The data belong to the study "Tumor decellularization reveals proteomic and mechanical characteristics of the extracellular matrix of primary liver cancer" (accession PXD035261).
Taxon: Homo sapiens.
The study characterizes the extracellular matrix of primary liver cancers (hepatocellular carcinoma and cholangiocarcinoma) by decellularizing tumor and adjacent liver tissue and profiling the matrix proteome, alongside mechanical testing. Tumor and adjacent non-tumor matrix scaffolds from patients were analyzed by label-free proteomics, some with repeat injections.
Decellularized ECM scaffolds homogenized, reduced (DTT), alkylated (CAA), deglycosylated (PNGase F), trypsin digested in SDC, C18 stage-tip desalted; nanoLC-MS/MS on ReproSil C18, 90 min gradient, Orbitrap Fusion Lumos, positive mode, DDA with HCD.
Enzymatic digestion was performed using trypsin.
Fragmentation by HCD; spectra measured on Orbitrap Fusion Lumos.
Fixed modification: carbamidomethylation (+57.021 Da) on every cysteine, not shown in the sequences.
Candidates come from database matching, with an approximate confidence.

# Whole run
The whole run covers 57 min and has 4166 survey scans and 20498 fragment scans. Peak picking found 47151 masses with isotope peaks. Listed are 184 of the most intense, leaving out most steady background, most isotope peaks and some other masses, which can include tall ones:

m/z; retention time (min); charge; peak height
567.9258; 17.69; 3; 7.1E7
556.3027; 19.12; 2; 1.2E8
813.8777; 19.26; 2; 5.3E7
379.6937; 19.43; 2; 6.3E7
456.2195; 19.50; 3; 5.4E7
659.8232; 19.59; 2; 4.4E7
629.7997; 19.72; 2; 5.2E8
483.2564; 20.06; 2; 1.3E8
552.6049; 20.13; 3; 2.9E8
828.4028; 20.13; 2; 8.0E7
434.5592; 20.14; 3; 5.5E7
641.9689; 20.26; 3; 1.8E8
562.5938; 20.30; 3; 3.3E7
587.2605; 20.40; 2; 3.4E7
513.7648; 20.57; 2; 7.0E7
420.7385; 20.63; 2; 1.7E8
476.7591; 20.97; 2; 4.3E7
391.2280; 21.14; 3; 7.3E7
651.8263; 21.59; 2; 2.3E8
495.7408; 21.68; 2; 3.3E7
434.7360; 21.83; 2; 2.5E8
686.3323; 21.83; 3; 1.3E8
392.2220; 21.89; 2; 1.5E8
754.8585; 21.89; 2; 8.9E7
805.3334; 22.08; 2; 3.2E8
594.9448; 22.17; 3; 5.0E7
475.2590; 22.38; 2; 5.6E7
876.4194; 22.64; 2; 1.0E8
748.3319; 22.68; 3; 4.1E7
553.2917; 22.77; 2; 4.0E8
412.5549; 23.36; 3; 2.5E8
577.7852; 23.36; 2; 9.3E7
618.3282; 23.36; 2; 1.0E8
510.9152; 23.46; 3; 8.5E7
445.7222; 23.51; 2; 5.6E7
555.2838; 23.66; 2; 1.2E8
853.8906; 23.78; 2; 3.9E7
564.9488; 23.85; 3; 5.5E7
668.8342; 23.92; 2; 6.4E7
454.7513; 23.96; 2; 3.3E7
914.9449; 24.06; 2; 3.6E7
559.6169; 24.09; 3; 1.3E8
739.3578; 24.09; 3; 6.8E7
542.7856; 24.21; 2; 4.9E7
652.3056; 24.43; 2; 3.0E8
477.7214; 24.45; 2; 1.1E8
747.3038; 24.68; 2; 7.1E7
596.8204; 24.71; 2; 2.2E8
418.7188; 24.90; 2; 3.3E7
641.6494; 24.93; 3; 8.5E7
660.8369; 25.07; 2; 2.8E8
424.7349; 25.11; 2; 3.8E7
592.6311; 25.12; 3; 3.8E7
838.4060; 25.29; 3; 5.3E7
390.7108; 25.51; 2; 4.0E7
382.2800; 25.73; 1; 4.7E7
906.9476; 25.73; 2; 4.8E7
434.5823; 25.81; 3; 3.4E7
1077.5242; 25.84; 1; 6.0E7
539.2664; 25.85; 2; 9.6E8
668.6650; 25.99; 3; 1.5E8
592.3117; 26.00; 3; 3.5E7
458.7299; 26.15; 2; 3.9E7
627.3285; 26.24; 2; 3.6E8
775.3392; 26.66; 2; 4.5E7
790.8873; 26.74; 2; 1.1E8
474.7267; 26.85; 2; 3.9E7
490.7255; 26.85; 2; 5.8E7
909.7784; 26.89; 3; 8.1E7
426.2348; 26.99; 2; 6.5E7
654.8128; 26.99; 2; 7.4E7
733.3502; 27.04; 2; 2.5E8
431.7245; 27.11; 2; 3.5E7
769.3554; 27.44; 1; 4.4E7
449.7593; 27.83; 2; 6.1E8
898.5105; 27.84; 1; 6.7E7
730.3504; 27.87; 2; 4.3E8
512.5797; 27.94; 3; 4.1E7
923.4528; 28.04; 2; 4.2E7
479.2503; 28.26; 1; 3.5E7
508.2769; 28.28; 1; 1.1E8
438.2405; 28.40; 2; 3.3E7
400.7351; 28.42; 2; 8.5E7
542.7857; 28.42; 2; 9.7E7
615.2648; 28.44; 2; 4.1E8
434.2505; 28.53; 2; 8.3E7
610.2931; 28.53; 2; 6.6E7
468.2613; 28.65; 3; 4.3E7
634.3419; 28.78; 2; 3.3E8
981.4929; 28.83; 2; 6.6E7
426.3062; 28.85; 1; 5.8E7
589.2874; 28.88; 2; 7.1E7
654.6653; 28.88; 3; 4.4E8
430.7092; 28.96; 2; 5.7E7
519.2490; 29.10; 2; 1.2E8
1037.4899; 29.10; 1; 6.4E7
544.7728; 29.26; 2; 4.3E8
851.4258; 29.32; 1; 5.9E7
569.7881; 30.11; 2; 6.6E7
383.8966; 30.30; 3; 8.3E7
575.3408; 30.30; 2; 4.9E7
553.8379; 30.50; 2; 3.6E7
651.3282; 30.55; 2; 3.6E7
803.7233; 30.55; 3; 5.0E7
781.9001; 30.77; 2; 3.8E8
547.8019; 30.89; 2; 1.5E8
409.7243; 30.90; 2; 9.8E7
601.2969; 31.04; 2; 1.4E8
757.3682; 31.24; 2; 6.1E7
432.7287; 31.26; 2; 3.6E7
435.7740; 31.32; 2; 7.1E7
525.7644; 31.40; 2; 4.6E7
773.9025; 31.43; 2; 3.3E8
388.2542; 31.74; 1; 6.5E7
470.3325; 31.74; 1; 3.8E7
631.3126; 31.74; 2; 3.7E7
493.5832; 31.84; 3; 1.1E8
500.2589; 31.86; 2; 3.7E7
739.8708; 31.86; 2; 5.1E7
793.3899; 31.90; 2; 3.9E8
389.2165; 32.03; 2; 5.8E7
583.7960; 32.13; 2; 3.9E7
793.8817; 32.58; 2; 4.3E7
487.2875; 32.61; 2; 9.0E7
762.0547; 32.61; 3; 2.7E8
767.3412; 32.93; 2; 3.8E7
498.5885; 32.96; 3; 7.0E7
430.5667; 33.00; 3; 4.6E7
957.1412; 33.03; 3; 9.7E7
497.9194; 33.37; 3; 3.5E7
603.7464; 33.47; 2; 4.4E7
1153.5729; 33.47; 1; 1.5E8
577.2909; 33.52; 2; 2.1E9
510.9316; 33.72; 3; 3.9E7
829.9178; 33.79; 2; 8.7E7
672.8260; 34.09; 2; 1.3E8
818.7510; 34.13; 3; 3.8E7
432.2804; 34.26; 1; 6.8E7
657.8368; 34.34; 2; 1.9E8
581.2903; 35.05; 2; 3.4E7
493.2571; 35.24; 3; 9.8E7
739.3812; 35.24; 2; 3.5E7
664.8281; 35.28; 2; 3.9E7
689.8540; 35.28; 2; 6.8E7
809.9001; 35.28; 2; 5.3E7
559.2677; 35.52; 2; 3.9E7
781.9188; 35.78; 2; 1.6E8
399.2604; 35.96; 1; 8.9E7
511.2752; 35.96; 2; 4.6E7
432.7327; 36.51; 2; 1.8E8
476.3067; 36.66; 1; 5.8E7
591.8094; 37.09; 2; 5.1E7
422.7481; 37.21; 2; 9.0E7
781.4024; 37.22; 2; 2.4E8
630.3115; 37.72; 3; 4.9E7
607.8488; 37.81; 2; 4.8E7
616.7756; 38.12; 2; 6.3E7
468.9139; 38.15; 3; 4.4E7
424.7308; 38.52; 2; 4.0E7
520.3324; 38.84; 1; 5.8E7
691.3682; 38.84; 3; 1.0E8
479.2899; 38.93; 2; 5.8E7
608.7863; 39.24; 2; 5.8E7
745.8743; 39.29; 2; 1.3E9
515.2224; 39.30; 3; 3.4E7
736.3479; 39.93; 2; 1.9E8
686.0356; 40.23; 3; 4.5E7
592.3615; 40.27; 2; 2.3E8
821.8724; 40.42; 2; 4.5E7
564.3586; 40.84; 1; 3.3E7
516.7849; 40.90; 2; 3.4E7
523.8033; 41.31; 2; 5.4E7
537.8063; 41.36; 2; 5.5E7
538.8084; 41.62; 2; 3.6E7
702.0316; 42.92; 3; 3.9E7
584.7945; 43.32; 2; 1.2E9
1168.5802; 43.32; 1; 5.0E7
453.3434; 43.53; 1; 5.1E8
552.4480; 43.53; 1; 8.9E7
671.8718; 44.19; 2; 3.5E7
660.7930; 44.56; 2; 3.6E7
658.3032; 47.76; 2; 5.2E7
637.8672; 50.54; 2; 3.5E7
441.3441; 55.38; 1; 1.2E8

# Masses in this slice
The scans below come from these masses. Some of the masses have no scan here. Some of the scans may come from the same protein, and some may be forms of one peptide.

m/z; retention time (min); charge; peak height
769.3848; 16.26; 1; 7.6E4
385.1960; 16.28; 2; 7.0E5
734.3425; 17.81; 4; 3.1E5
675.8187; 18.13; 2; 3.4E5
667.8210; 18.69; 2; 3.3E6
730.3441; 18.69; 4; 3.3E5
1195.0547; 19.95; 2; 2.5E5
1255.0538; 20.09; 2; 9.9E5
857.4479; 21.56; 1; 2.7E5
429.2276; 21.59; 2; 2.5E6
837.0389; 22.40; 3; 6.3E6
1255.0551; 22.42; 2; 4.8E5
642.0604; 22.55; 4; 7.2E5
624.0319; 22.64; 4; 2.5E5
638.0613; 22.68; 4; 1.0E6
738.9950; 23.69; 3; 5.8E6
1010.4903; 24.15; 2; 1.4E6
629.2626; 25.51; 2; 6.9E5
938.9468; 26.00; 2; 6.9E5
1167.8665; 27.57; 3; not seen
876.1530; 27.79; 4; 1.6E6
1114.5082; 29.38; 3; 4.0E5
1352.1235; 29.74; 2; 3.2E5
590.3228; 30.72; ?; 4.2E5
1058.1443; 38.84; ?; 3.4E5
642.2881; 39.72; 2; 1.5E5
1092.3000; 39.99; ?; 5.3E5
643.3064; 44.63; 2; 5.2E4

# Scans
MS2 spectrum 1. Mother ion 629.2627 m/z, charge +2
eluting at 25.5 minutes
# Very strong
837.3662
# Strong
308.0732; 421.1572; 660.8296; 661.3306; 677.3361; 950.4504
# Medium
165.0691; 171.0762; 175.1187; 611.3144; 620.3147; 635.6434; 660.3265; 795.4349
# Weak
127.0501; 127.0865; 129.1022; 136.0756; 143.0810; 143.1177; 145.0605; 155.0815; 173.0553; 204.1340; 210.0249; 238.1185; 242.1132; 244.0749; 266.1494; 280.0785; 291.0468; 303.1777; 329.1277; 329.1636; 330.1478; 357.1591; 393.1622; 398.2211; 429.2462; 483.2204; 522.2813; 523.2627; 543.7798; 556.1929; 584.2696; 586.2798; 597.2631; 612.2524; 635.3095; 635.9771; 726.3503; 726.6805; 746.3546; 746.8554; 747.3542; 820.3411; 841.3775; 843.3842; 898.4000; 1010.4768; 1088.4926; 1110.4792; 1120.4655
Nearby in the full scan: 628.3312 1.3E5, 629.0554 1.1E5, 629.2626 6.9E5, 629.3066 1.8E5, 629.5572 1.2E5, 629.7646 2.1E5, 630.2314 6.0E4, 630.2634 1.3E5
Putative peptide: M(+15.99)CICGPGYQR - 0.99
Fragment assignments: 837.3662 = y7, 677.3361 = y6, 950.4504 = y8, 308.0732 = b2, 421.1572 = b3, 620.3147 = y5, 175.1187 = y1, 1110.4792 = y9, 597.2631 = parent-CH4SO++, 303.1777 = y2, 357.1591 = b3-CH4SO, 244.0749 = b2-CH4SO, 820.3411 = y7-NH3, 280.0785 = a2, 155.0815 = internal-GP, 393.1622 = a3, 523.2627 = y4, 127.0865 = internal-GP-CO, 136.0756 = imm Y

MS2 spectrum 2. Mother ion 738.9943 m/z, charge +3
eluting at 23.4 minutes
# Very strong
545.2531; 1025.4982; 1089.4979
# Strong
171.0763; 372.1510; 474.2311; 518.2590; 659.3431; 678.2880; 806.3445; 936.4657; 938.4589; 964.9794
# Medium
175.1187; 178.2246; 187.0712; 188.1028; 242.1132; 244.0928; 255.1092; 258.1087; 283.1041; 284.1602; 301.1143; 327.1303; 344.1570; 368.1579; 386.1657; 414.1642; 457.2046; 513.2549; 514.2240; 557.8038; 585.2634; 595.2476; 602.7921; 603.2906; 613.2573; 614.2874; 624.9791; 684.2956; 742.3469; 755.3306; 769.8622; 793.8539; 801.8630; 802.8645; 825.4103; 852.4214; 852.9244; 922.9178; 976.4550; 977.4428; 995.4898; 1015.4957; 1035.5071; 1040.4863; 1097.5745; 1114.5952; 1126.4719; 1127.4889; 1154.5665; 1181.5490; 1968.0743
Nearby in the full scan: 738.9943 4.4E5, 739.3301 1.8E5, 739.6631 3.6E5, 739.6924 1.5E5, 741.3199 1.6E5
Putative peptide: GDAGAP(+15.99)GAP(+15.99)GSQGAP(+15.99)GLQGM(+15.99)P(+15.99)GER - 0.40
Fragment assignments: 1089.4979 = y10, 1025.4982 = y10-CH4SO, 545.2531 = y10++, 678.2880 = y6, 474.2311 = y4, 372.1510 = b5, 806.3445 = y7, 613.2573 = b8, 301.1143 = b4, 614.2874 = y6-CH4SO, 244.0928 = b3, 801.8630 = y16++, 769.8622 = y16-CH4SO++, 513.2549 = y10-CH4SO++, 742.3469 = y7-CH4SO, 258.1087 = internal-P(+15.99)GS, 242.1132 = internal-GAP(+15.99), 976.4550 = y9, 457.2046 = y4-NH3, 514.2240 = internal-P(+15.99)GSQGA, 284.1602 = internal-P(+15.99)GL, 595.2476 = b8-H2O, 977.4428 = y21-H2O++, 175.1187 = y1, 386.1657 = internal-P(+15.99)GSQ, 283.1041 = b4-H2O, 1126.4719 = b14, 344.1570 = y3-NH3, 585.2634 = a8

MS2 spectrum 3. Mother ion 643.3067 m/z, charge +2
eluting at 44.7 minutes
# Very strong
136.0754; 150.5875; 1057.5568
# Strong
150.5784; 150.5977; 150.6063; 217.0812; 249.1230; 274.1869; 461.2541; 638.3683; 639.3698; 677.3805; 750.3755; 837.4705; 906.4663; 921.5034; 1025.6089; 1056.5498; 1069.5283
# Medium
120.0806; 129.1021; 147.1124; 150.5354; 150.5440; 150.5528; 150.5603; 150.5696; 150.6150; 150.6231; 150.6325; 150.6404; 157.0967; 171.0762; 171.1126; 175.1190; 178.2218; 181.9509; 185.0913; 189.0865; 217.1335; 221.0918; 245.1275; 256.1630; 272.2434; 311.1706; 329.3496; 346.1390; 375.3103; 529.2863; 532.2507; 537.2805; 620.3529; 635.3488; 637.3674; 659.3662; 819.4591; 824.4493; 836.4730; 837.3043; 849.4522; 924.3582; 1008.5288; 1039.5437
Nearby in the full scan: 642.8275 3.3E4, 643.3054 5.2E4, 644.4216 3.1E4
Putative peptide: SEYGVDVFDVR - 0.99
Fragment assignments: 136.0754 = imm Y, 906.4663 = y8, 217.0812 = b2, 1069.5283 = y9, 750.3755 = y6, 274.1869 = y2, 120.0806 = imm F, 175.1190 = y1, 189.0865 = a2, 635.3488 = y5, 849.4522 = y7

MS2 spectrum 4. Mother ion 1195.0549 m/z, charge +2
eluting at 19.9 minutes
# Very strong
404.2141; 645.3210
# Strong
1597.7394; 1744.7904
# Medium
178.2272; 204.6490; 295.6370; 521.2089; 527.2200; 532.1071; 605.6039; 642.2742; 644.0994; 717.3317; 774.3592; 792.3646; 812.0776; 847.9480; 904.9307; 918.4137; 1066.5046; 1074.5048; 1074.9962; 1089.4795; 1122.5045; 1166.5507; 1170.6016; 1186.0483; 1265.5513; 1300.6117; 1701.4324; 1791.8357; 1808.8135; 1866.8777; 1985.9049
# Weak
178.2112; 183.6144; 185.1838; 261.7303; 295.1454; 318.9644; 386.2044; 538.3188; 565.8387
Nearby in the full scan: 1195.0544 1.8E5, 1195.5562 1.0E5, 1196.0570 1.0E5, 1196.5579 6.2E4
Putative peptide: GPSGPQGPGGP(+15.99)P(+15.99)GPKGNSGEP(+15.99)GAP(+15.99)GSK - 0.20; or GPSGPQGPGGPP(+15.99)GP(+15.99)KGNSGEP(+15.99)GAP(+15.99)GSK - 0.20
Too few site-determining ions to place the modification firmly.
Fragment assignments, assuming the first: 645.3210 = y7, 404.2141 = y4, 1744.7904 = b20, 1597.7394 = y17, 1985.9049 = b23, 1186.0483 = parent-H2O++, 792.3646 = b10, 1808.8135 = y20, 1089.4795 = y12, 1074.5048 = y24++, 1300.6117 = b15, 774.3592 = y8, 1166.5507 = y26++, 1791.8357 = y20-NH3, 717.3317 = b9-H2O, 918.4137 = y10, 904.9307 = y20++, 386.2044 = y4-H2O

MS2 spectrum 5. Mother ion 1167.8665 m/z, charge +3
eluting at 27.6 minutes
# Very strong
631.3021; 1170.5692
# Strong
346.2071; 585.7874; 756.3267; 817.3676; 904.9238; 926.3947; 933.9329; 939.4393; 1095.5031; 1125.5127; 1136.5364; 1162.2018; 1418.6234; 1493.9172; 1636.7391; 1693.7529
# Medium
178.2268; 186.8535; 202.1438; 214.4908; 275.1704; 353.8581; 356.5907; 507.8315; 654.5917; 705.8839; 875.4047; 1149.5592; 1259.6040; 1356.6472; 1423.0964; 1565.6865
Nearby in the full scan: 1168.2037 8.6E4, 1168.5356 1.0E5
Putative peptide: GAP(+15.99)GDRGEP(+15.99)GPP(+15.99)GPAGFAGPP(+15.99)GADGQPGAKGEP(+15.99)GDAGAK - 0.30
Fragment assignments: 1170.5692 = y13, 631.3021 = y7, 756.3267 = b8, 904.9238 = y20++, 585.7874 = y13++, 1693.7529 = b19, 346.2071 = y4, 1162.2018 = parent-NH3+++, 926.3947 = b10, 817.3676 = y9, 1636.7391 = b18, 1418.6234 = b16, 1565.6865 = b17, 275.1704 = y3

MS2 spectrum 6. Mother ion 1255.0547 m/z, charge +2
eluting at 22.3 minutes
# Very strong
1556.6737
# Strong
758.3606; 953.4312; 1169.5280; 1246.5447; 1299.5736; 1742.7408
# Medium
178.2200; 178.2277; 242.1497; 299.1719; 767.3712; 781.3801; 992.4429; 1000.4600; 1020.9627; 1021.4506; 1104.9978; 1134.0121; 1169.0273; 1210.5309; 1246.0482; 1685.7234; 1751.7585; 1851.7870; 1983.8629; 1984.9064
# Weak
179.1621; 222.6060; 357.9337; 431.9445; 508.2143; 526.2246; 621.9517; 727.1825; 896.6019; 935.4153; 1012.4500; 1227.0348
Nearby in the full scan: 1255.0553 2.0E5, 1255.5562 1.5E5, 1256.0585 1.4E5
Putative peptide: GDAGPAGP(+15.99)KGEP(+15.99)GSP(+15.99)GENGAP(+15.99)GQMGPR - 0.30; or GDAGPAGP(+15.99)KGEP(+15.99)GSP(+15.99)GENGAPGQM(+15.99)GPR - 0.05
Too few site-determining ions to place the modification firmly.
Fragment assignments, assuming the first: 1556.6737 = y16, 1742.7408 = y18, 1169.5280 = y25++ M+1, 1246.5447 = parent-NH3++, 758.3606 = y7, 953.4312 = b11, 1299.5736 = y13, 1104.9978 = y23++, 1020.9627 = y21++, 1169.0273 = y25++, 1246.0482 = parent-H2O++, 992.4429 = y20++, 242.1497 = internal-P(+15.99)K, 1685.7234 = y17, 1983.8629 = y20, 767.3712 = b9, 1751.7585 = b20, 1210.5309 = b14, 1000.4600 = y10, 299.1719 = internal-GP(+15.99)K, 526.2246 = b7, 935.4153 = b11-H2O, 508.2143 = b7-H2O, 1012.4500 = y21-NH3++

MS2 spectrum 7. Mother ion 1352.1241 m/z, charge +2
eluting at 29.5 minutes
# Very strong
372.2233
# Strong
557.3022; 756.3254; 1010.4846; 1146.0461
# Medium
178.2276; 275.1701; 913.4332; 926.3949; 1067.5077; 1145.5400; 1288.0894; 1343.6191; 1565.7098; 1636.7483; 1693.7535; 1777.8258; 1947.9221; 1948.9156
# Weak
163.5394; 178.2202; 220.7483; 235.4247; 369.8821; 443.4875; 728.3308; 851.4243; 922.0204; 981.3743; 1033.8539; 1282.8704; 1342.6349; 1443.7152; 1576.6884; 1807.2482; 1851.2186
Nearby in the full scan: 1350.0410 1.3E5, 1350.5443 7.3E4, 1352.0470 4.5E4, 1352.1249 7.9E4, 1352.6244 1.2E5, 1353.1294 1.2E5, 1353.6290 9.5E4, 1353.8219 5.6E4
Putative peptide: GAP(+15.99)GDRGEP(+15.99)GPP(+15.99)GPAGFAGPP(+15.99)GADGQPGAK - 0.35
Fragment assignments: 372.2233 = y4, 557.3022 = y6, 756.3254 = b8, 1146.0461 = y25++ M+1, 1010.4846 = y11, 1067.5077 = y12, 1145.5400 = y25++, 1693.7535 = b19, 1288.0894 = y28++, 1343.6191 = parent-NH3++, 1948.9156 = y22 M+1, 926.3949 = b10, 913.4332 = y10, 1947.9221 = y22, 275.1701 = y3, 1342.6349 = y15, 728.3308 = a8

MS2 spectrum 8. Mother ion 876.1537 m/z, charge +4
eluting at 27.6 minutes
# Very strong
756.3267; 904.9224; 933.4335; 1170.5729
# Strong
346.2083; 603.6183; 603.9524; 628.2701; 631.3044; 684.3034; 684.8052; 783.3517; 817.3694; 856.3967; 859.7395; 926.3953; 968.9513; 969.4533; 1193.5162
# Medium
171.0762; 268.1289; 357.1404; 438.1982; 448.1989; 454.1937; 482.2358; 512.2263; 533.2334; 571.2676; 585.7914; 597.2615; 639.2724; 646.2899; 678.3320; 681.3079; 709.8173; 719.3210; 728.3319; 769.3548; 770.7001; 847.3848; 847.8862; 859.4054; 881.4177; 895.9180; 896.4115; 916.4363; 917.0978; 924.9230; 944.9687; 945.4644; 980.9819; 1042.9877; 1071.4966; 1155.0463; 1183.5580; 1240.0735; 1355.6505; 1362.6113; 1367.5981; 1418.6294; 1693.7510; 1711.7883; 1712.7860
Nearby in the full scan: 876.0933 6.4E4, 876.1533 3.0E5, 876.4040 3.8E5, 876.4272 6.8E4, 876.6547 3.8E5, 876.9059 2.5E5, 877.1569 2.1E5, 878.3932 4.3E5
Putative peptide: GAP(+15.99)GDRGEP(+15.99)GPP(+15.99)GPAGFAGPP(+15.99)GADGQPGAKGEP(+15.99)GDAGAK - 0.35
Fragment assignments: 904.9224 = y20++, 756.3267 = b8, 1170.5729 = y13, 933.4335 = y21++, 603.9524 = y20+++ M+1, 856.3967 = y19++, 346.2083 = y4, 631.3044 = y7, 926.3953 = b10, 1193.5162 = b13, 603.6183 = y20+++, 969.4533 = y22++ M+1, 859.7395 = y29+++ M+1, 817.3694 = y9, 628.2701 = internal-P(+15.99)GDRGE, 783.3517 = b17++, 968.9513 = y22++, 1355.6505 = y15, 1693.7510 = b19, 945.4644 = y10, 847.8862 = y19-NH3++, 454.1937 = internal-PP(+15.99)GAD, 1712.7860 = y19 M+1, 896.4115 = y20-NH3++, 585.7914 = y13++, 597.2615 = b13++, 728.3319 = a8, 709.8173 = b16++, 1418.6294 = b16, 681.3079 = b15++, 1711.7883 = y19, 859.4054 = y29+++, 924.9230 = y21-NH3++, 847.3848 = b19++, 1155.0463 = y26++, 268.1289 = internal-P(+15.99)GP, 512.2263 = b11++, 678.3320 = y15++, 571.2676 = y19+++, 171.0762 = internal-P(+15.99)G, 1362.6113 = b31-H2O++, 438.1982 = internal-P(+15.99)GPP(+15.99)G, 357.1404 = internal-AP(+15.99)GD, 1183.5580 = y27++, 1240.0735 = y28++

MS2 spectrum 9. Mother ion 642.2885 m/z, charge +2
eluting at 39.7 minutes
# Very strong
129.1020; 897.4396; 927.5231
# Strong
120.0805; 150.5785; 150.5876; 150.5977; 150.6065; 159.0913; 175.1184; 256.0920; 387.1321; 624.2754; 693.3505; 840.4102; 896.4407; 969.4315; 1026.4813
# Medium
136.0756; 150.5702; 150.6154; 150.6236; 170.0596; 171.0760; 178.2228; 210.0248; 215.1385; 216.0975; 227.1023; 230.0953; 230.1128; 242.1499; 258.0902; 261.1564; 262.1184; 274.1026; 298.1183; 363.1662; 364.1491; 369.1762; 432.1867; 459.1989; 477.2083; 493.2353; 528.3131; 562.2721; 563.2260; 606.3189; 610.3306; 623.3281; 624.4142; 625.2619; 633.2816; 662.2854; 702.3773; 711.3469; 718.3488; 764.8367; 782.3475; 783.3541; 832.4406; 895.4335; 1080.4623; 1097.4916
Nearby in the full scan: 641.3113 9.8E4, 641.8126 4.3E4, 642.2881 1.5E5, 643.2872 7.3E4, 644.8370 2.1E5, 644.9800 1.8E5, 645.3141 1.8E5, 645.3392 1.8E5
Putative peptide: CPEGFSLSSSGR - 0.99
Fragment assignments: 897.4396 = y9, 693.3505 = y7, 120.0805 = imm F, 1026.4813 = y10, 387.1321 = b3, 175.1184 = y1, 633.2816 = parent-H2O++, 493.2353 = y5, 606.3189 = y6, 562.2721 = y11++, 258.0902 = b2, 230.0953 = a2

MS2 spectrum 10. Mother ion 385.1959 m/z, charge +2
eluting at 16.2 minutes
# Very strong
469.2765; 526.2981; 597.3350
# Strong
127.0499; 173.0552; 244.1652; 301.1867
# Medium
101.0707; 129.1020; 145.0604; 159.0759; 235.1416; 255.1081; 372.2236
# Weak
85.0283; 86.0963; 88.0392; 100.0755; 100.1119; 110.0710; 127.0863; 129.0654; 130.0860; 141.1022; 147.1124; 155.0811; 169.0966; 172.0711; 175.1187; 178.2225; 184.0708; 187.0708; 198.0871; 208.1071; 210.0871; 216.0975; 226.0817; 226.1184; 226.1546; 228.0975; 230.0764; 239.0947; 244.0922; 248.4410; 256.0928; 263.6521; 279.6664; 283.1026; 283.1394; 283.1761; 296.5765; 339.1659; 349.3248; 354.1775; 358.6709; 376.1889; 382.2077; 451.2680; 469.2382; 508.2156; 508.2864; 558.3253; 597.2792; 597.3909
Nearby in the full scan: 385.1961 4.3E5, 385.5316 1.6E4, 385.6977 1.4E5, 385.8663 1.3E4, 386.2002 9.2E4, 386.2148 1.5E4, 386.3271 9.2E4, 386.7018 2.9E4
Putative peptide: GDAGPAGPK - 0.99
Fragment assignments: 526.2981 = y6, 597.3350 = y7, 469.2765 = y5, 301.1867 = y3, 173.0552 = b2, 244.1652 = y2, 145.0604 = a2, 235.1416 = y5++, 372.2236 = y4, 101.0707 = internal-AG-CO, 159.0759 = internal-DA-CO, 129.1020 = y1-H2O, 244.0922 = b3, 226.1546 = y2-H2O, 226.1184 = internal-AGP, 147.1124 = y1, 187.0708 = internal-DA, 155.0811 = internal-GP, 129.0654 = internal-AG, 127.0863 = internal-GP-CO, 226.0817 = b3-H2O, 263.6521 = y6++, 88.0392 = imm D, 283.1761 = y3-H2O, 283.1394 = internal-GPAG, 130.0860 = y1-NH3, 169.0966 = internal-PA, 376.1889 = parent-H2O++, 216.0975 = a3, 283.1026 = b4-H2O, 508.2156 = b7-H2O, 141.1022 = internal-PA-CO

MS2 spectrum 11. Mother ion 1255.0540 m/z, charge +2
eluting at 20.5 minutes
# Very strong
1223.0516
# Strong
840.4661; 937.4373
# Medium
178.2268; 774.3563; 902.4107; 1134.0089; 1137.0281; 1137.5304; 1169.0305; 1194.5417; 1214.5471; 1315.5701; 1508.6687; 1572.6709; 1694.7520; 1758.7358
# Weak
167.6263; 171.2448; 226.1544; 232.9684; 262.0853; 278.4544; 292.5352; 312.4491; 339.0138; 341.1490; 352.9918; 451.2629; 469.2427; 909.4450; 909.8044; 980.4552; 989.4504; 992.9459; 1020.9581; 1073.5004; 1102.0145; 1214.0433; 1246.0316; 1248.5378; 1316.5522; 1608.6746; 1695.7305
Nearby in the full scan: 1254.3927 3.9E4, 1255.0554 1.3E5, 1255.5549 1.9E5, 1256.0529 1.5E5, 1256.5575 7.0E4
Putative peptide: GDAGPAGPKGEP(+15.99)GSP(+15.99)GENGAP(+15.99)GQM(+15.99)GPR - 0.25; or GDAGPAGPKGEP(+15.99)GSP(+15.99)GENGAP(+15.99)GQMGP(+15.99)R - 0.10
Too few site-determining ions to place the modification firmly.
Fragment assignments, assuming the first: 1223.0516 = parent-CH4SO++, 937.4373 = b11, 1572.6709 = y16, 1137.5304 = y25-CH4SO++ M+1, 1169.0305 = y25++, 1508.6687 = y16-CH4SO, 902.4107 = y9, 1194.5417 = b14, 774.3563 = y7, 1137.0281 = y25-CH4SO++, 1758.7358 = y18, 1315.5701 = y13, 1020.9581 = y21++, 909.4450 = a11, 451.2629 = internal-PAGPK

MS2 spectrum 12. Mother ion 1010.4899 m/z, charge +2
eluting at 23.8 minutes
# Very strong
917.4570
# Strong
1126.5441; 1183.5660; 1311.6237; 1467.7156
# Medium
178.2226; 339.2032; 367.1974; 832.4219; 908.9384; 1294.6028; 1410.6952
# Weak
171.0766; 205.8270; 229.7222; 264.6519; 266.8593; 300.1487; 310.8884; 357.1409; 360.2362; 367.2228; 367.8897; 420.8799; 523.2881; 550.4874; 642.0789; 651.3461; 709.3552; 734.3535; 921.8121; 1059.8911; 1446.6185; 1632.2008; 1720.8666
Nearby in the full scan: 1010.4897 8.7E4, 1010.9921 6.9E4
Putative peptide: GEP(+15.99)GPVGVQGP(+15.99)P(+15.99)GPAGEEGKR - 0.20; or GEP(+15.99)GPVGVQGPP(+15.99)GP(+15.99)AGEEGKR - 0.20
Too few site-determining ions to place the modification firmly.
Fragment assignments, assuming the first: 917.4570 = y19++, 1183.5660 = y12, 1311.6237 = y13, 1467.7156 = y15, 1126.5441 = y11, 832.4219 = y17++, 367.1974 = internal-P(+15.99)GPV, 1294.6028 = y13-NH3, 1410.6952 = y14, 908.9384 = y19-NH3++, 523.2881 = internal-P(+15.99)GPVGV, 709.3552 = b8, 1720.8666 = y18, 360.2362 = y3, 357.1409 = b4, 734.3535 = y15++, 171.0766 = internal-P(+15.99)G

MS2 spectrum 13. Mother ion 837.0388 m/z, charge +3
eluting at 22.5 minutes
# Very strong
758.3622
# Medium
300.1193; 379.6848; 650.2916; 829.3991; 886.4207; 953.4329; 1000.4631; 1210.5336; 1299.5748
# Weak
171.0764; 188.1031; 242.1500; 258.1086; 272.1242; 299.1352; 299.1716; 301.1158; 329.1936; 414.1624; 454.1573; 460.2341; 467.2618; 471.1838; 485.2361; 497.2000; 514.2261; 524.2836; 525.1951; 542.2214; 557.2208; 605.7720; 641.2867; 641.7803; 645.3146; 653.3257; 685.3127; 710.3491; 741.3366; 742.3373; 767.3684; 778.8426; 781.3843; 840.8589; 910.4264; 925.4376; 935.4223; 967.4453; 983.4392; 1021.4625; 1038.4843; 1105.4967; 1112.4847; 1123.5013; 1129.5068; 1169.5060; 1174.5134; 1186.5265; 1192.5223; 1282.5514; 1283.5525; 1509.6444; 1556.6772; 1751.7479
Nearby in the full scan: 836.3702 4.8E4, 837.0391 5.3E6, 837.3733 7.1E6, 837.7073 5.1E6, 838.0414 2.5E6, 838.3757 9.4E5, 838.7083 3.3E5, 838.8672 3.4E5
Putative peptide: GDAGP(+15.99)AGPKGEP(+15.99)GSP(+15.99)GENGAP(+15.99)GQMGPR - 0.75
Fragment assignments: 758.3622 = y7, 886.4207 = y9, 1000.4631 = y10, 1210.5336 = b14, 953.4329 = b11, 650.2916 = y13++, 379.6848 = y7++, 1299.5748 = y13, 300.1193 = internal-GEP(+15.99), 829.3991 = y8, 1192.5223 = b14-H2O, 641.7803 = y13-NH3++, 171.0764 = internal-GP(+15.99), 1186.5265 = y12, 414.1624 = b5, 329.1936 = y3, 645.3146 = y6, 460.2341 = y4, 471.1838 = internal-P(+15.99)GENG, 1129.5068 = y11, 542.2214 = b7, 299.1352 = internal-P(+15.99)GQ, 741.3366 = y7-NH3, 1123.5013 = b13, 778.8426 = y16++, 258.1086 = internal-P(+15.99)GS, 1105.4967 = b13-H2O, 1283.5525 = y13-NH3 M+1, 1509.6444 = b17, 1282.5514 = y13-NH3, 983.4392 = y10-NH3, 641.2867 = y13-H2O++, 1169.5060 = y12-NH3, 467.2618 = internal-P(+15.99)AGPK, 767.3684 = b9, 935.4223 = b11-H2O, 1556.6772 = y16, 557.2208 = internal-P(+15.99)GSP(+15.99)GE, 1751.7479 = b20, 301.1158 = b4, 840.8589 = b19++, 605.7720 = b14++, 524.2836 = internal-P(+15.99)AGPKG, 514.2261 = a7, 925.4376 = a11, 1112.4847 = y11-NH3

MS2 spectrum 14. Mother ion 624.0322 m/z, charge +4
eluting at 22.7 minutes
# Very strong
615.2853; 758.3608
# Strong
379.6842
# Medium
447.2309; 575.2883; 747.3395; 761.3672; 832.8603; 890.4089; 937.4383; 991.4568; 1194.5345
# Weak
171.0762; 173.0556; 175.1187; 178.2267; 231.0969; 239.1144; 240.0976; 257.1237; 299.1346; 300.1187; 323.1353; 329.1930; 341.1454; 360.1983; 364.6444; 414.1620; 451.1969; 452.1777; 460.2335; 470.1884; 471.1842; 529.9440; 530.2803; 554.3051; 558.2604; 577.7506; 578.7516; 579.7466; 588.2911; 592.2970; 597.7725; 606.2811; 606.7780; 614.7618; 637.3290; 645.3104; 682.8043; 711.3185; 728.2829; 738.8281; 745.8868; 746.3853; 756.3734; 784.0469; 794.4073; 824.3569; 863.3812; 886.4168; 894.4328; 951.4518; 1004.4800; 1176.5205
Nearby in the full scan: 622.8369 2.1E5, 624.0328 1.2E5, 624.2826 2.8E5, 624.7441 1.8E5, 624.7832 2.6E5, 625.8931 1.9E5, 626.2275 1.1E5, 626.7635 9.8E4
Putative peptide: GDAGPAGPKGEP(+15.99)GSP(+15.99)GENGAP(+15.99)GQMGPR - 0.70
Fragment assignments: 758.3608 = y7, 379.6842 = y7++, 937.4383 = b11, 832.8603 = b19++, 1194.5345 = b14, 329.1930 = y3, 341.1454 = internal-DAGP, 597.7725 = b14++, 588.2911 = y5, 300.1187 = internal-GEP(+15.99), 645.3104 = y6, 414.1620 = internal-P(+15.99)GEN, 471.1842 = internal-P(+15.99)GENG, 886.4168 = y9, 299.1346 = internal-P(+15.99)GQ, 175.1187 = y1, 1176.5205 = b14-H2O, 451.1969 = b6-H2O, 460.2335 = y4, 173.0556 = b2, 682.8043 = b16++

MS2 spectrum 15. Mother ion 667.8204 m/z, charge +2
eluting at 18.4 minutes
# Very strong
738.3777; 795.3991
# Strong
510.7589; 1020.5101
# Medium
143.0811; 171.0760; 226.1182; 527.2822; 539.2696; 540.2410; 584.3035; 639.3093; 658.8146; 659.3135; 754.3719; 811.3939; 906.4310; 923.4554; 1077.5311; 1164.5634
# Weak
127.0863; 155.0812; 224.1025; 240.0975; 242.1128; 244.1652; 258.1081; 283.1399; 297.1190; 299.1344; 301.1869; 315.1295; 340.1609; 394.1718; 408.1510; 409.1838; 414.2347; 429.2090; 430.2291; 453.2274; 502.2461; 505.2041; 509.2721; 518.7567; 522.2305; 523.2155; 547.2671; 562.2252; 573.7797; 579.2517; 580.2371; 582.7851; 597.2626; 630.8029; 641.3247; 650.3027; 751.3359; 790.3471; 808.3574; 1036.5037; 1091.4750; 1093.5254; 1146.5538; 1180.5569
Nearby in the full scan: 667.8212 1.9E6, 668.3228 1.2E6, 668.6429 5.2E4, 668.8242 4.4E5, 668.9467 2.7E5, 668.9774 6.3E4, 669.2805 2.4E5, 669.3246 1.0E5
Putative peptide: GP(+15.99)SGPQGPGGP(+15.99)P(+15.99)GPK - 0.75
Fragment assignments: 795.3991 = y9, 738.3777 = y8, 510.7589 = y11++, 1020.5101 = y11, 1164.5634 = y13, 527.2822 = y5, 539.2696 = y12++, 639.3093 = y14++, 1077.5311 = y12, 143.0811 = a2, 171.0760 = b2, 584.3035 = y6, 659.3135 = parent-H2O++ M+1, 658.8146 = parent-H2O++, 226.1182 = internal-PQ, 906.4310 = y10-NH3, 540.2410 = b6, 923.4554 = y10, 315.1295 = b4, 523.2155 = b6-NH3, 258.1081 = b3, 297.1190 = b4-H2O, 597.2626 = b7, 641.3247 = y7, 522.2305 = b6-H2O, 502.2461 = y11-NH3++, 155.0812 = internal-GP, 580.2371 = b7-NH3, 127.0863 = internal-GP-CO, 808.3574 = b10, 283.1399 = internal-GPQ, 240.0975 = b3-H2O, 244.1652 = y2, 414.2347 = y4, 579.2517 = b7-H2O, 224.1025 = internal-SGP-H2O, 340.1609 = internal-GPQG, 573.7797 = y13-H2O++, 301.1869 = y3, 1091.4750 = b13, 790.3471 = b10-H2O, 582.7851 = y13++, 394.1718 = b5-H2O, 751.3359 = b9, 242.1128 = internal-SGP, 1146.5538 = y13-H2O

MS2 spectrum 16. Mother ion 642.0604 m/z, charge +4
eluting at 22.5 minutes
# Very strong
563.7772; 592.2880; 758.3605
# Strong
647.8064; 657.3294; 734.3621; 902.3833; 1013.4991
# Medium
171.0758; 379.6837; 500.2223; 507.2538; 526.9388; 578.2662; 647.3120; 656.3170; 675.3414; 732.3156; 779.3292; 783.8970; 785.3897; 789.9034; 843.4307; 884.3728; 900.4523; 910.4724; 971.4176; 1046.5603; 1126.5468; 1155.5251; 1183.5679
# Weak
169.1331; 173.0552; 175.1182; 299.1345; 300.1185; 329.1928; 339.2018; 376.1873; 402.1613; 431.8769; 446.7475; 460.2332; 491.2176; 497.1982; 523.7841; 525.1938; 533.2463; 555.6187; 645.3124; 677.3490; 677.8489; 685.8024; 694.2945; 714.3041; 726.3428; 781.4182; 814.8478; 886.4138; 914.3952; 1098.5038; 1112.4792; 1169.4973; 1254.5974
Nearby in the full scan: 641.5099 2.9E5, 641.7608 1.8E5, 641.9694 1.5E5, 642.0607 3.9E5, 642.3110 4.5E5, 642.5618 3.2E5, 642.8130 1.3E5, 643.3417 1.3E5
Putative peptide: unassigned

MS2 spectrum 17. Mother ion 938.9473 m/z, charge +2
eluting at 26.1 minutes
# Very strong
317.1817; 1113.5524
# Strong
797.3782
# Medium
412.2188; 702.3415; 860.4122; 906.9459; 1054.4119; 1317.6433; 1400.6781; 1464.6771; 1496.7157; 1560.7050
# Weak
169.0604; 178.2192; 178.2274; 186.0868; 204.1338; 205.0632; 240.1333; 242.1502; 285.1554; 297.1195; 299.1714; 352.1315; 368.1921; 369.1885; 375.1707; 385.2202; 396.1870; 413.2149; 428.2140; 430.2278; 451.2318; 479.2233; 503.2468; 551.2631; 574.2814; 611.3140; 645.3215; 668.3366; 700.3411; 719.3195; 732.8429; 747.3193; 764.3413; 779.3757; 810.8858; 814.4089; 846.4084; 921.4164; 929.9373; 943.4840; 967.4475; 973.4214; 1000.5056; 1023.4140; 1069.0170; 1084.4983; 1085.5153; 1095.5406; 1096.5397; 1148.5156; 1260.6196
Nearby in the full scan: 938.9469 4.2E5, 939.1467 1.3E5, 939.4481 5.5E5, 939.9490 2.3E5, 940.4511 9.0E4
Putative peptide: GQAGVM(+15.99)GFP(+15.99)GP(+15.99)KGAAGEP(+15.99)GK - 0.75
Fragment assignments: 1113.5524 = y12, 317.1817 = y3, 1317.6433 = y14, 702.3415 = y8, 906.9459 = parent-CH4SO++, 1400.6781 = y15-CH4SO, 412.2188 = internal-P(+15.99)GP(+15.99)K, 1464.6771 = y15, 1496.7157 = b17-CH4SO, 1560.7050 = b17, 943.4840 = y10, 299.1714 = y3-H2O, 186.0868 = b2, 204.1338 = y2, 503.2468 = y5, 574.2814 = y6, 810.8858 = y17++, 846.4084 = y18++, 700.3411 = b8-CH4SO, 1260.6196 = y13, 764.3413 = b8, 385.2202 = a5, 413.2149 = b5, 732.8429 = y15++, 428.2140 = y4-H2O, 1000.5056 = y11, 375.1707 = internal-AGVM(+15.99), 747.3193 = b8-NH3, 169.0604 = b2-NH3, 297.1195 = b4-NH3, 396.1870 = b5-NH3, 1096.5397 = y12-NH3, 645.3215 = y7, 1095.5406 = y12-H2O, 929.9373 = parent-H2O++, 814.4089 = y18-CH4SO++, 205.0632 = internal-M(+15.99)G, 242.1502 = internal-P(+15.99)K, 352.1315 = internal-M(+15.99)GF

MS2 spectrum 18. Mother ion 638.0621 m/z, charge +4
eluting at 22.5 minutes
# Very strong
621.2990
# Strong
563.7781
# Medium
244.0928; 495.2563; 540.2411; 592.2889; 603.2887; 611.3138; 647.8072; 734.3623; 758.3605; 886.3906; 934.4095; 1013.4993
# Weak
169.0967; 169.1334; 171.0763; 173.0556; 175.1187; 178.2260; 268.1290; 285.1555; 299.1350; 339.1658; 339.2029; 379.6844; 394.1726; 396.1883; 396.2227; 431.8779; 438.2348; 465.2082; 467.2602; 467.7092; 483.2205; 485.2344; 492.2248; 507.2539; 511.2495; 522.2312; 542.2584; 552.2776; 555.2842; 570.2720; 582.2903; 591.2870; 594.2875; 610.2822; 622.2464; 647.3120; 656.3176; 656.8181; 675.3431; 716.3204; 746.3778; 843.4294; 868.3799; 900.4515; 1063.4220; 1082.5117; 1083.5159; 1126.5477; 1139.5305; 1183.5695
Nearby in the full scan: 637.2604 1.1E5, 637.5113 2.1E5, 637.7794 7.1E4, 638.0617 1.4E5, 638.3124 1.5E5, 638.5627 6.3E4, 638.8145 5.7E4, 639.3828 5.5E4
Putative peptide: GDTGAKGEP(+15.99)GPVGVQGP(+15.99)P(+15.99)GPAGEEGKR - 0.75
Fragment assignments: 563.7781 = y11++, 592.2889 = y12++, 886.3906 = b10, 647.8072 = y13-NH3++, 734.3623 = y15++, 1013.4993 = y10, 716.3204 = b8, 647.3120 = y13-H2O++, 396.1883 = internal-P(+15.99)GPAG, 1139.5305 = b13, 339.1658 = internal-P(+15.99)GPA, 1126.5477 = y11, 483.2205 = b11-H2O++, 299.1350 = internal-QGP(+15.99), 285.1555 = internal-GVQ, 507.2539 = y10++, 268.1290 = internal-P(+15.99)GP, 1183.5695 = y12, 656.8181 = y13++ M+1, 675.3431 = y6, 900.4515 = y9, 843.4294 = y8, 175.1187 = y1, 570.2720 = b13++, 746.3778 = y7, 492.2248 = b11++, 173.0556 = b2, 868.3799 = b10-H2O, 656.3176 = y13++, 1082.5117 = b12, 555.2842 = y17+++

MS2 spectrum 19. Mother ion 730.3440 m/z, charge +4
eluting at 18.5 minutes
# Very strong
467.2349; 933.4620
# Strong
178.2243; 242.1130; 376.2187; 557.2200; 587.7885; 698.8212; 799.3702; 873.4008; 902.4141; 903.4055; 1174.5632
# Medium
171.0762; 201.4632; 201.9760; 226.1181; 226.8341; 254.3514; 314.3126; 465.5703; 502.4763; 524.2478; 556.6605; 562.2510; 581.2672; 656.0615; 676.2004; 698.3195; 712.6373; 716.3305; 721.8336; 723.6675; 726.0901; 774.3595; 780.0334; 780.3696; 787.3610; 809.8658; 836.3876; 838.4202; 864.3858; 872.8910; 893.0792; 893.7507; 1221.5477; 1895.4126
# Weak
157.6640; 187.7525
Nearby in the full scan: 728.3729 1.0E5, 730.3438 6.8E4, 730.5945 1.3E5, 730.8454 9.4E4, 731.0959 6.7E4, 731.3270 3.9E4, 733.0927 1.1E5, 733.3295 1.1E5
Putative peptide: GPSGPQGP(+15.99)GGPP(+15.99)GPKGNSGEP(+15.99)GAP(+15.99)GSKGDTGAK - 0.25
Fragment assignments: 933.4620 = y10, 467.2349 = y10++, 587.7885 = y13++, 376.2187 = y4, 799.3702 = b19-H2O++, 242.1130 = b3, 1174.5632 = y13, 780.3696 = y26+++ M+1, 171.0762 = internal-GP(+15.99), 893.0792 = y30+++, 809.8658 = y18++, 581.2672 = b7, 872.8910 = b20++, 524.2478 = b6, 726.0901 = parent-NH3++++, 780.0334 = y26+++, 864.3858 = b20-NH3++, 226.1181 = internal-PQ

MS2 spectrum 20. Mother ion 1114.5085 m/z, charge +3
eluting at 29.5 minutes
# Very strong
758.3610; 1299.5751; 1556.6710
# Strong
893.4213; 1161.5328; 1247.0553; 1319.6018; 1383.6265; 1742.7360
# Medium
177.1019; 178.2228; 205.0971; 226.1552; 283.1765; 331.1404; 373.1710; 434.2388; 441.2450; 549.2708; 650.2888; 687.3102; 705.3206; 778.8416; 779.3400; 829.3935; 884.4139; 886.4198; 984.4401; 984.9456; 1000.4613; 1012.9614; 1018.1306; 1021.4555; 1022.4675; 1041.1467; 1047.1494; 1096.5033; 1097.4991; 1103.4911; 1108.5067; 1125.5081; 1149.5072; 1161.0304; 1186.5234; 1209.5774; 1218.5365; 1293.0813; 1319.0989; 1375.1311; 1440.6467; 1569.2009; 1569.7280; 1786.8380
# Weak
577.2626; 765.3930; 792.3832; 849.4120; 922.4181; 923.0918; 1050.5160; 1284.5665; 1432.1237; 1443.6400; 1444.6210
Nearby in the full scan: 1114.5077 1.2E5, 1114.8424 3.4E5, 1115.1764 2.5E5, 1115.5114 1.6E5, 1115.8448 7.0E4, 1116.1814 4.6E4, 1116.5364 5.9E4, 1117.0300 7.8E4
Putative peptide: unidentified

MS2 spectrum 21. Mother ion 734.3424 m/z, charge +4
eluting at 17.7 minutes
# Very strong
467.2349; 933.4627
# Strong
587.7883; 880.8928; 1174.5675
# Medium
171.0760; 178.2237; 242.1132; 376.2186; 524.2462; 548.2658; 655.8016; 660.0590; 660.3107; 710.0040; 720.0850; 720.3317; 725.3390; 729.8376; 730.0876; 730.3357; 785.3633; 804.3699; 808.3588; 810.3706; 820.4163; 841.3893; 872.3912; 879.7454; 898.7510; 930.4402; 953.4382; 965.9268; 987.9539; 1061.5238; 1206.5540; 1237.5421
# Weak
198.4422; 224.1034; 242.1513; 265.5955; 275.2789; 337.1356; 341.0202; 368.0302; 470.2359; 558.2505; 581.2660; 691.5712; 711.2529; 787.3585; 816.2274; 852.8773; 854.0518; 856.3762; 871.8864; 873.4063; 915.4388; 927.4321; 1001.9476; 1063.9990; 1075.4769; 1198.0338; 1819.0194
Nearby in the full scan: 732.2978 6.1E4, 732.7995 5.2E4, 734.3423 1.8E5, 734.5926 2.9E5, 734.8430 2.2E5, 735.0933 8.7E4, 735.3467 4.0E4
Putative peptide: GPSGPQGP(+15.99)GGPP(+15.99)GP(+15.99)KGNSGEP(+15.99)GAP(+15.99)GSKGDTGAK - 0.35
Fragment assignments: 933.4627 = y10, 467.2349 = y10++, 587.7883 = y13++, 1174.5675 = y13, 880.8928 = b20++, 376.2186 = y4, 804.3699 = y27+++, 242.1132 = b3, 785.3633 = y26+++, 965.9268 = b22++, 820.4163 = y9, 720.3317 = y32++++ M+1, 548.2658 = y6, 730.3357 = parent-NH3++++ M+1, 730.0876 = parent-NH3++++, 524.2462 = b6, 171.0760 = internal-GP(+15.99), 930.4402 = y20++, 720.0850 = y32++++, 808.3588 = b10, 1061.5238 = y12, 729.8376 = parent-H2O++++, 224.1034 = b3-H2O, 1063.9990 = y23++, 927.4321 = y31+++, 871.8864 = b20-H2O++, 581.2660 = b7, 558.2505 = internal-P(+15.99)GSKGD, 1075.4769 = b13, 242.1513 = internal-P(+15.99)K

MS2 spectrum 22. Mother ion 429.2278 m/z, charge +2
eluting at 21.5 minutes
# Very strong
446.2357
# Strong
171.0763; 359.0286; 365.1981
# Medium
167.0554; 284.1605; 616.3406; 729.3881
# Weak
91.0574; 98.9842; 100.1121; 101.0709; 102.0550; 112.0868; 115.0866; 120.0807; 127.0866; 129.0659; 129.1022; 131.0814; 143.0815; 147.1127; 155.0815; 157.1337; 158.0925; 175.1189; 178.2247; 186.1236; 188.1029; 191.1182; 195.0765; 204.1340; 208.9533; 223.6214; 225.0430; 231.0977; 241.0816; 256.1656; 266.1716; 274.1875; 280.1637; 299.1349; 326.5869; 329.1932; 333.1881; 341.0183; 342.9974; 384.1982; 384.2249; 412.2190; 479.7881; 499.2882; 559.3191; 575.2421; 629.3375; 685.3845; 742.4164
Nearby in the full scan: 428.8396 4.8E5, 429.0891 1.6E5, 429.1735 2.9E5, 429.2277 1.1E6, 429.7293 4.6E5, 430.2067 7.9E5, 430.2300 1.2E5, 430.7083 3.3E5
Putative peptide: GAP(+15.99)GIP(+15.99)GTR - 0.90
Fragment assignments: 446.2357 = y4, 365.1981 = y7++, 171.0763 = internal-P(+15.99)G, 616.3406 = y6, 729.3881 = y7, 284.1605 = internal-P(+15.99)GI, 559.3191 = y5, 101.0709 = a2, 175.1189 = y1, 143.0815 = internal-P(+15.99)G-CO, 129.0659 = b2, 223.6214 = y4++, 333.1881 = y3, 299.1349 = b4, 384.2249 = a5, 158.0925 = y1-NH3, 412.2190 = b5, 280.1637 = y5++, 112.0868 = imm R-NH3

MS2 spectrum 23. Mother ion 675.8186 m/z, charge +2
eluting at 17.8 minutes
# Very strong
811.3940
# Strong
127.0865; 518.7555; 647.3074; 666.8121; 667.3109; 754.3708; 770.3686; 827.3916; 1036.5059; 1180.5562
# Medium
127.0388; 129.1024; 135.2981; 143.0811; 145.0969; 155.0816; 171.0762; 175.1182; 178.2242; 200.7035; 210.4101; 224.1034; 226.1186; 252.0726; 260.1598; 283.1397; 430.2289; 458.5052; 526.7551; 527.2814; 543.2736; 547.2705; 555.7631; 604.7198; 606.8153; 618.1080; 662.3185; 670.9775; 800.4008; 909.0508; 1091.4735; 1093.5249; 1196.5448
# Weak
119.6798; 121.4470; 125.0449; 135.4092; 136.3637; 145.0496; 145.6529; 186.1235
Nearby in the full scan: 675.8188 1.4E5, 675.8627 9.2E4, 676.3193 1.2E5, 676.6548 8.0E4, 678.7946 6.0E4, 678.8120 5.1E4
Putative peptide: GP(+15.99)SGPQGP(+15.99)GGPP(+15.99)GP(+15.99)K - 0.70
Fragment assignments: 811.3940 = y9, 127.0865 = internal-GP-CO, 667.3109 = parent-H2O++ M+1, 666.8121 = parent-H2O++, 754.3708 = y8, 518.7555 = y11++, 1180.5562 = y13, 1036.5059 = y11, 647.3074 = y14++, 155.0816 = internal-GP, 143.0811 = a2, 1091.4735 = b13, 527.2814 = y5, 547.2705 = y12++, 1093.5249 = y12, 171.0762 = b2, 226.1186 = internal-PQ, 283.1397 = internal-GPQ, 430.2289 = y4, 129.1024 = y1-H2O, 260.1598 = y2

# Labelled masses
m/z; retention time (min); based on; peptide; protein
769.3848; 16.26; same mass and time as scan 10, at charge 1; GDAGPAGPK; COL1A1
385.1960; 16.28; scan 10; GDAGPAGPK; COL1A1
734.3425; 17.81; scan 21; GPSGPQGP(+15.99)GGPP(+15.99)GP(+15.99)KGNSGEP(+15.99)GAP(+15.99)GSKGDTGAK (only a guess); COL1A1, if the peptide is right
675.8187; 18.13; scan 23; GP(+15.99)SGPQGP(+15.99)GGPP(+15.99)GP(+15.99)K (uncertain); COL1A1, if the peptide is right
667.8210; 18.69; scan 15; GP(+15.99)SGPQGPGGP(+15.99)P(+15.99)GPK (uncertain); COL1A1, if the peptide is right
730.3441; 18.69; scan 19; GPSGPQGP(+15.99)GGPP(+15.99)GPKGNSGEP(+15.99)GAP(+15.99)GSKGDTGAK (only a guess); COL1A1, if the peptide is right
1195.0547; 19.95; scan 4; GPSGPQGPGGP(+15.99)P(+15.99)GPKGNSGEP(+15.99)GAP(+15.99)GSK (only a guess); COL1A1, if the peptide is right
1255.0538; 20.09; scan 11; GDAGPAGPKGEP(+15.99)GSP(+15.99)GENGAP(+15.99)GQM(+15.99)GPR (only a guess); COL1A1, if the peptide is right
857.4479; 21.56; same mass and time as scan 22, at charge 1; GAP(+15.99)GIP(+15.99)GTR; COL10A1
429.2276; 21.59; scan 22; GAP(+15.99)GIP(+15.99)GTR; COL10A1
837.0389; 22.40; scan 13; GDAGP(+15.99)AGPKGEP(+15.99)GSP(+15.99)GENGAP(+15.99)GQMGPR (uncertain); COL1A1, if the peptide is right
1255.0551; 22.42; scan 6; GDAGPAGP(+15.99)KGEP(+15.99)GSP(+15.99)GENGAP(+15.99)GQMGPR (only a guess); COL1A1, if the peptide is right
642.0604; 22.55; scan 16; unlabelled; -
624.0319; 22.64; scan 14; GDAGPAGPKGEP(+15.99)GSP(+15.99)GENGAP(+15.99)GQMGPR (uncertain); COL1A1, if the peptide is right
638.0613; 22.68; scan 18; GDTGAKGEP(+15.99)GPVGVQGP(+15.99)P(+15.99)GPAGEEGKR (uncertain); COL1A1, if the peptide is right
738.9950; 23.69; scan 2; GDAGAP(+15.99)GAP(+15.99)GSQGAP(+15.99)GLQGM(+15.99)P(+15.99)GER (only a guess); COL1A1, if the peptide is right
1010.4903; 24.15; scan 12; GEP(+15.99)GPVGVQGP(+15.99)P(+15.99)GPAGEEGKR (only a guess); COL1A1, if the peptide is right
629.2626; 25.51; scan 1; M(+15.99)CICGPGYQR; FBN1
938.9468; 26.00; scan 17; GQAGVM(+15.99)GFP(+15.99)GP(+15.99)KGAAGEP(+15.99)GK (uncertain); COL1A1, if the peptide is right
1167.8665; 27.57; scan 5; GAP(+15.99)GDRGEP(+15.99)GPP(+15.99)GPAGFAGPP(+15.99)GADGQPGAKGEP(+15.99)GDAGAK (only a guess); COL1A1, if the peptide is right
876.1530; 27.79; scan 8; GAP(+15.99)GDRGEP(+15.99)GPP(+15.99)GPAGFAGPP(+15.99)GADGQPGAKGEP(+15.99)GDAGAK (only a guess); COL1A1, if the peptide is right
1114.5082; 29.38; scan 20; unlabelled; -
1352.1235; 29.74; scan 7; GAP(+15.99)GDRGEP(+15.99)GPP(+15.99)GPAGFAGPP(+15.99)GADGQPGAK (only a guess); COL1A1, if the peptide is right
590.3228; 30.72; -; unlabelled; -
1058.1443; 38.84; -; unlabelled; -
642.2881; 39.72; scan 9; CPEGFSLSSSGR; FBN1
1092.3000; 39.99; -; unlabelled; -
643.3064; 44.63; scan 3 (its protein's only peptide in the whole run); SEYGVDVFDVR; CDC42BPB (rests on one peptide)

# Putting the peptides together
- Scans 1 and 9: 2 peptides of Fibrillin-1 (FBN1, P35555). These scans cover residues 2040-2051 and 2273-2282 of its 2871 residues.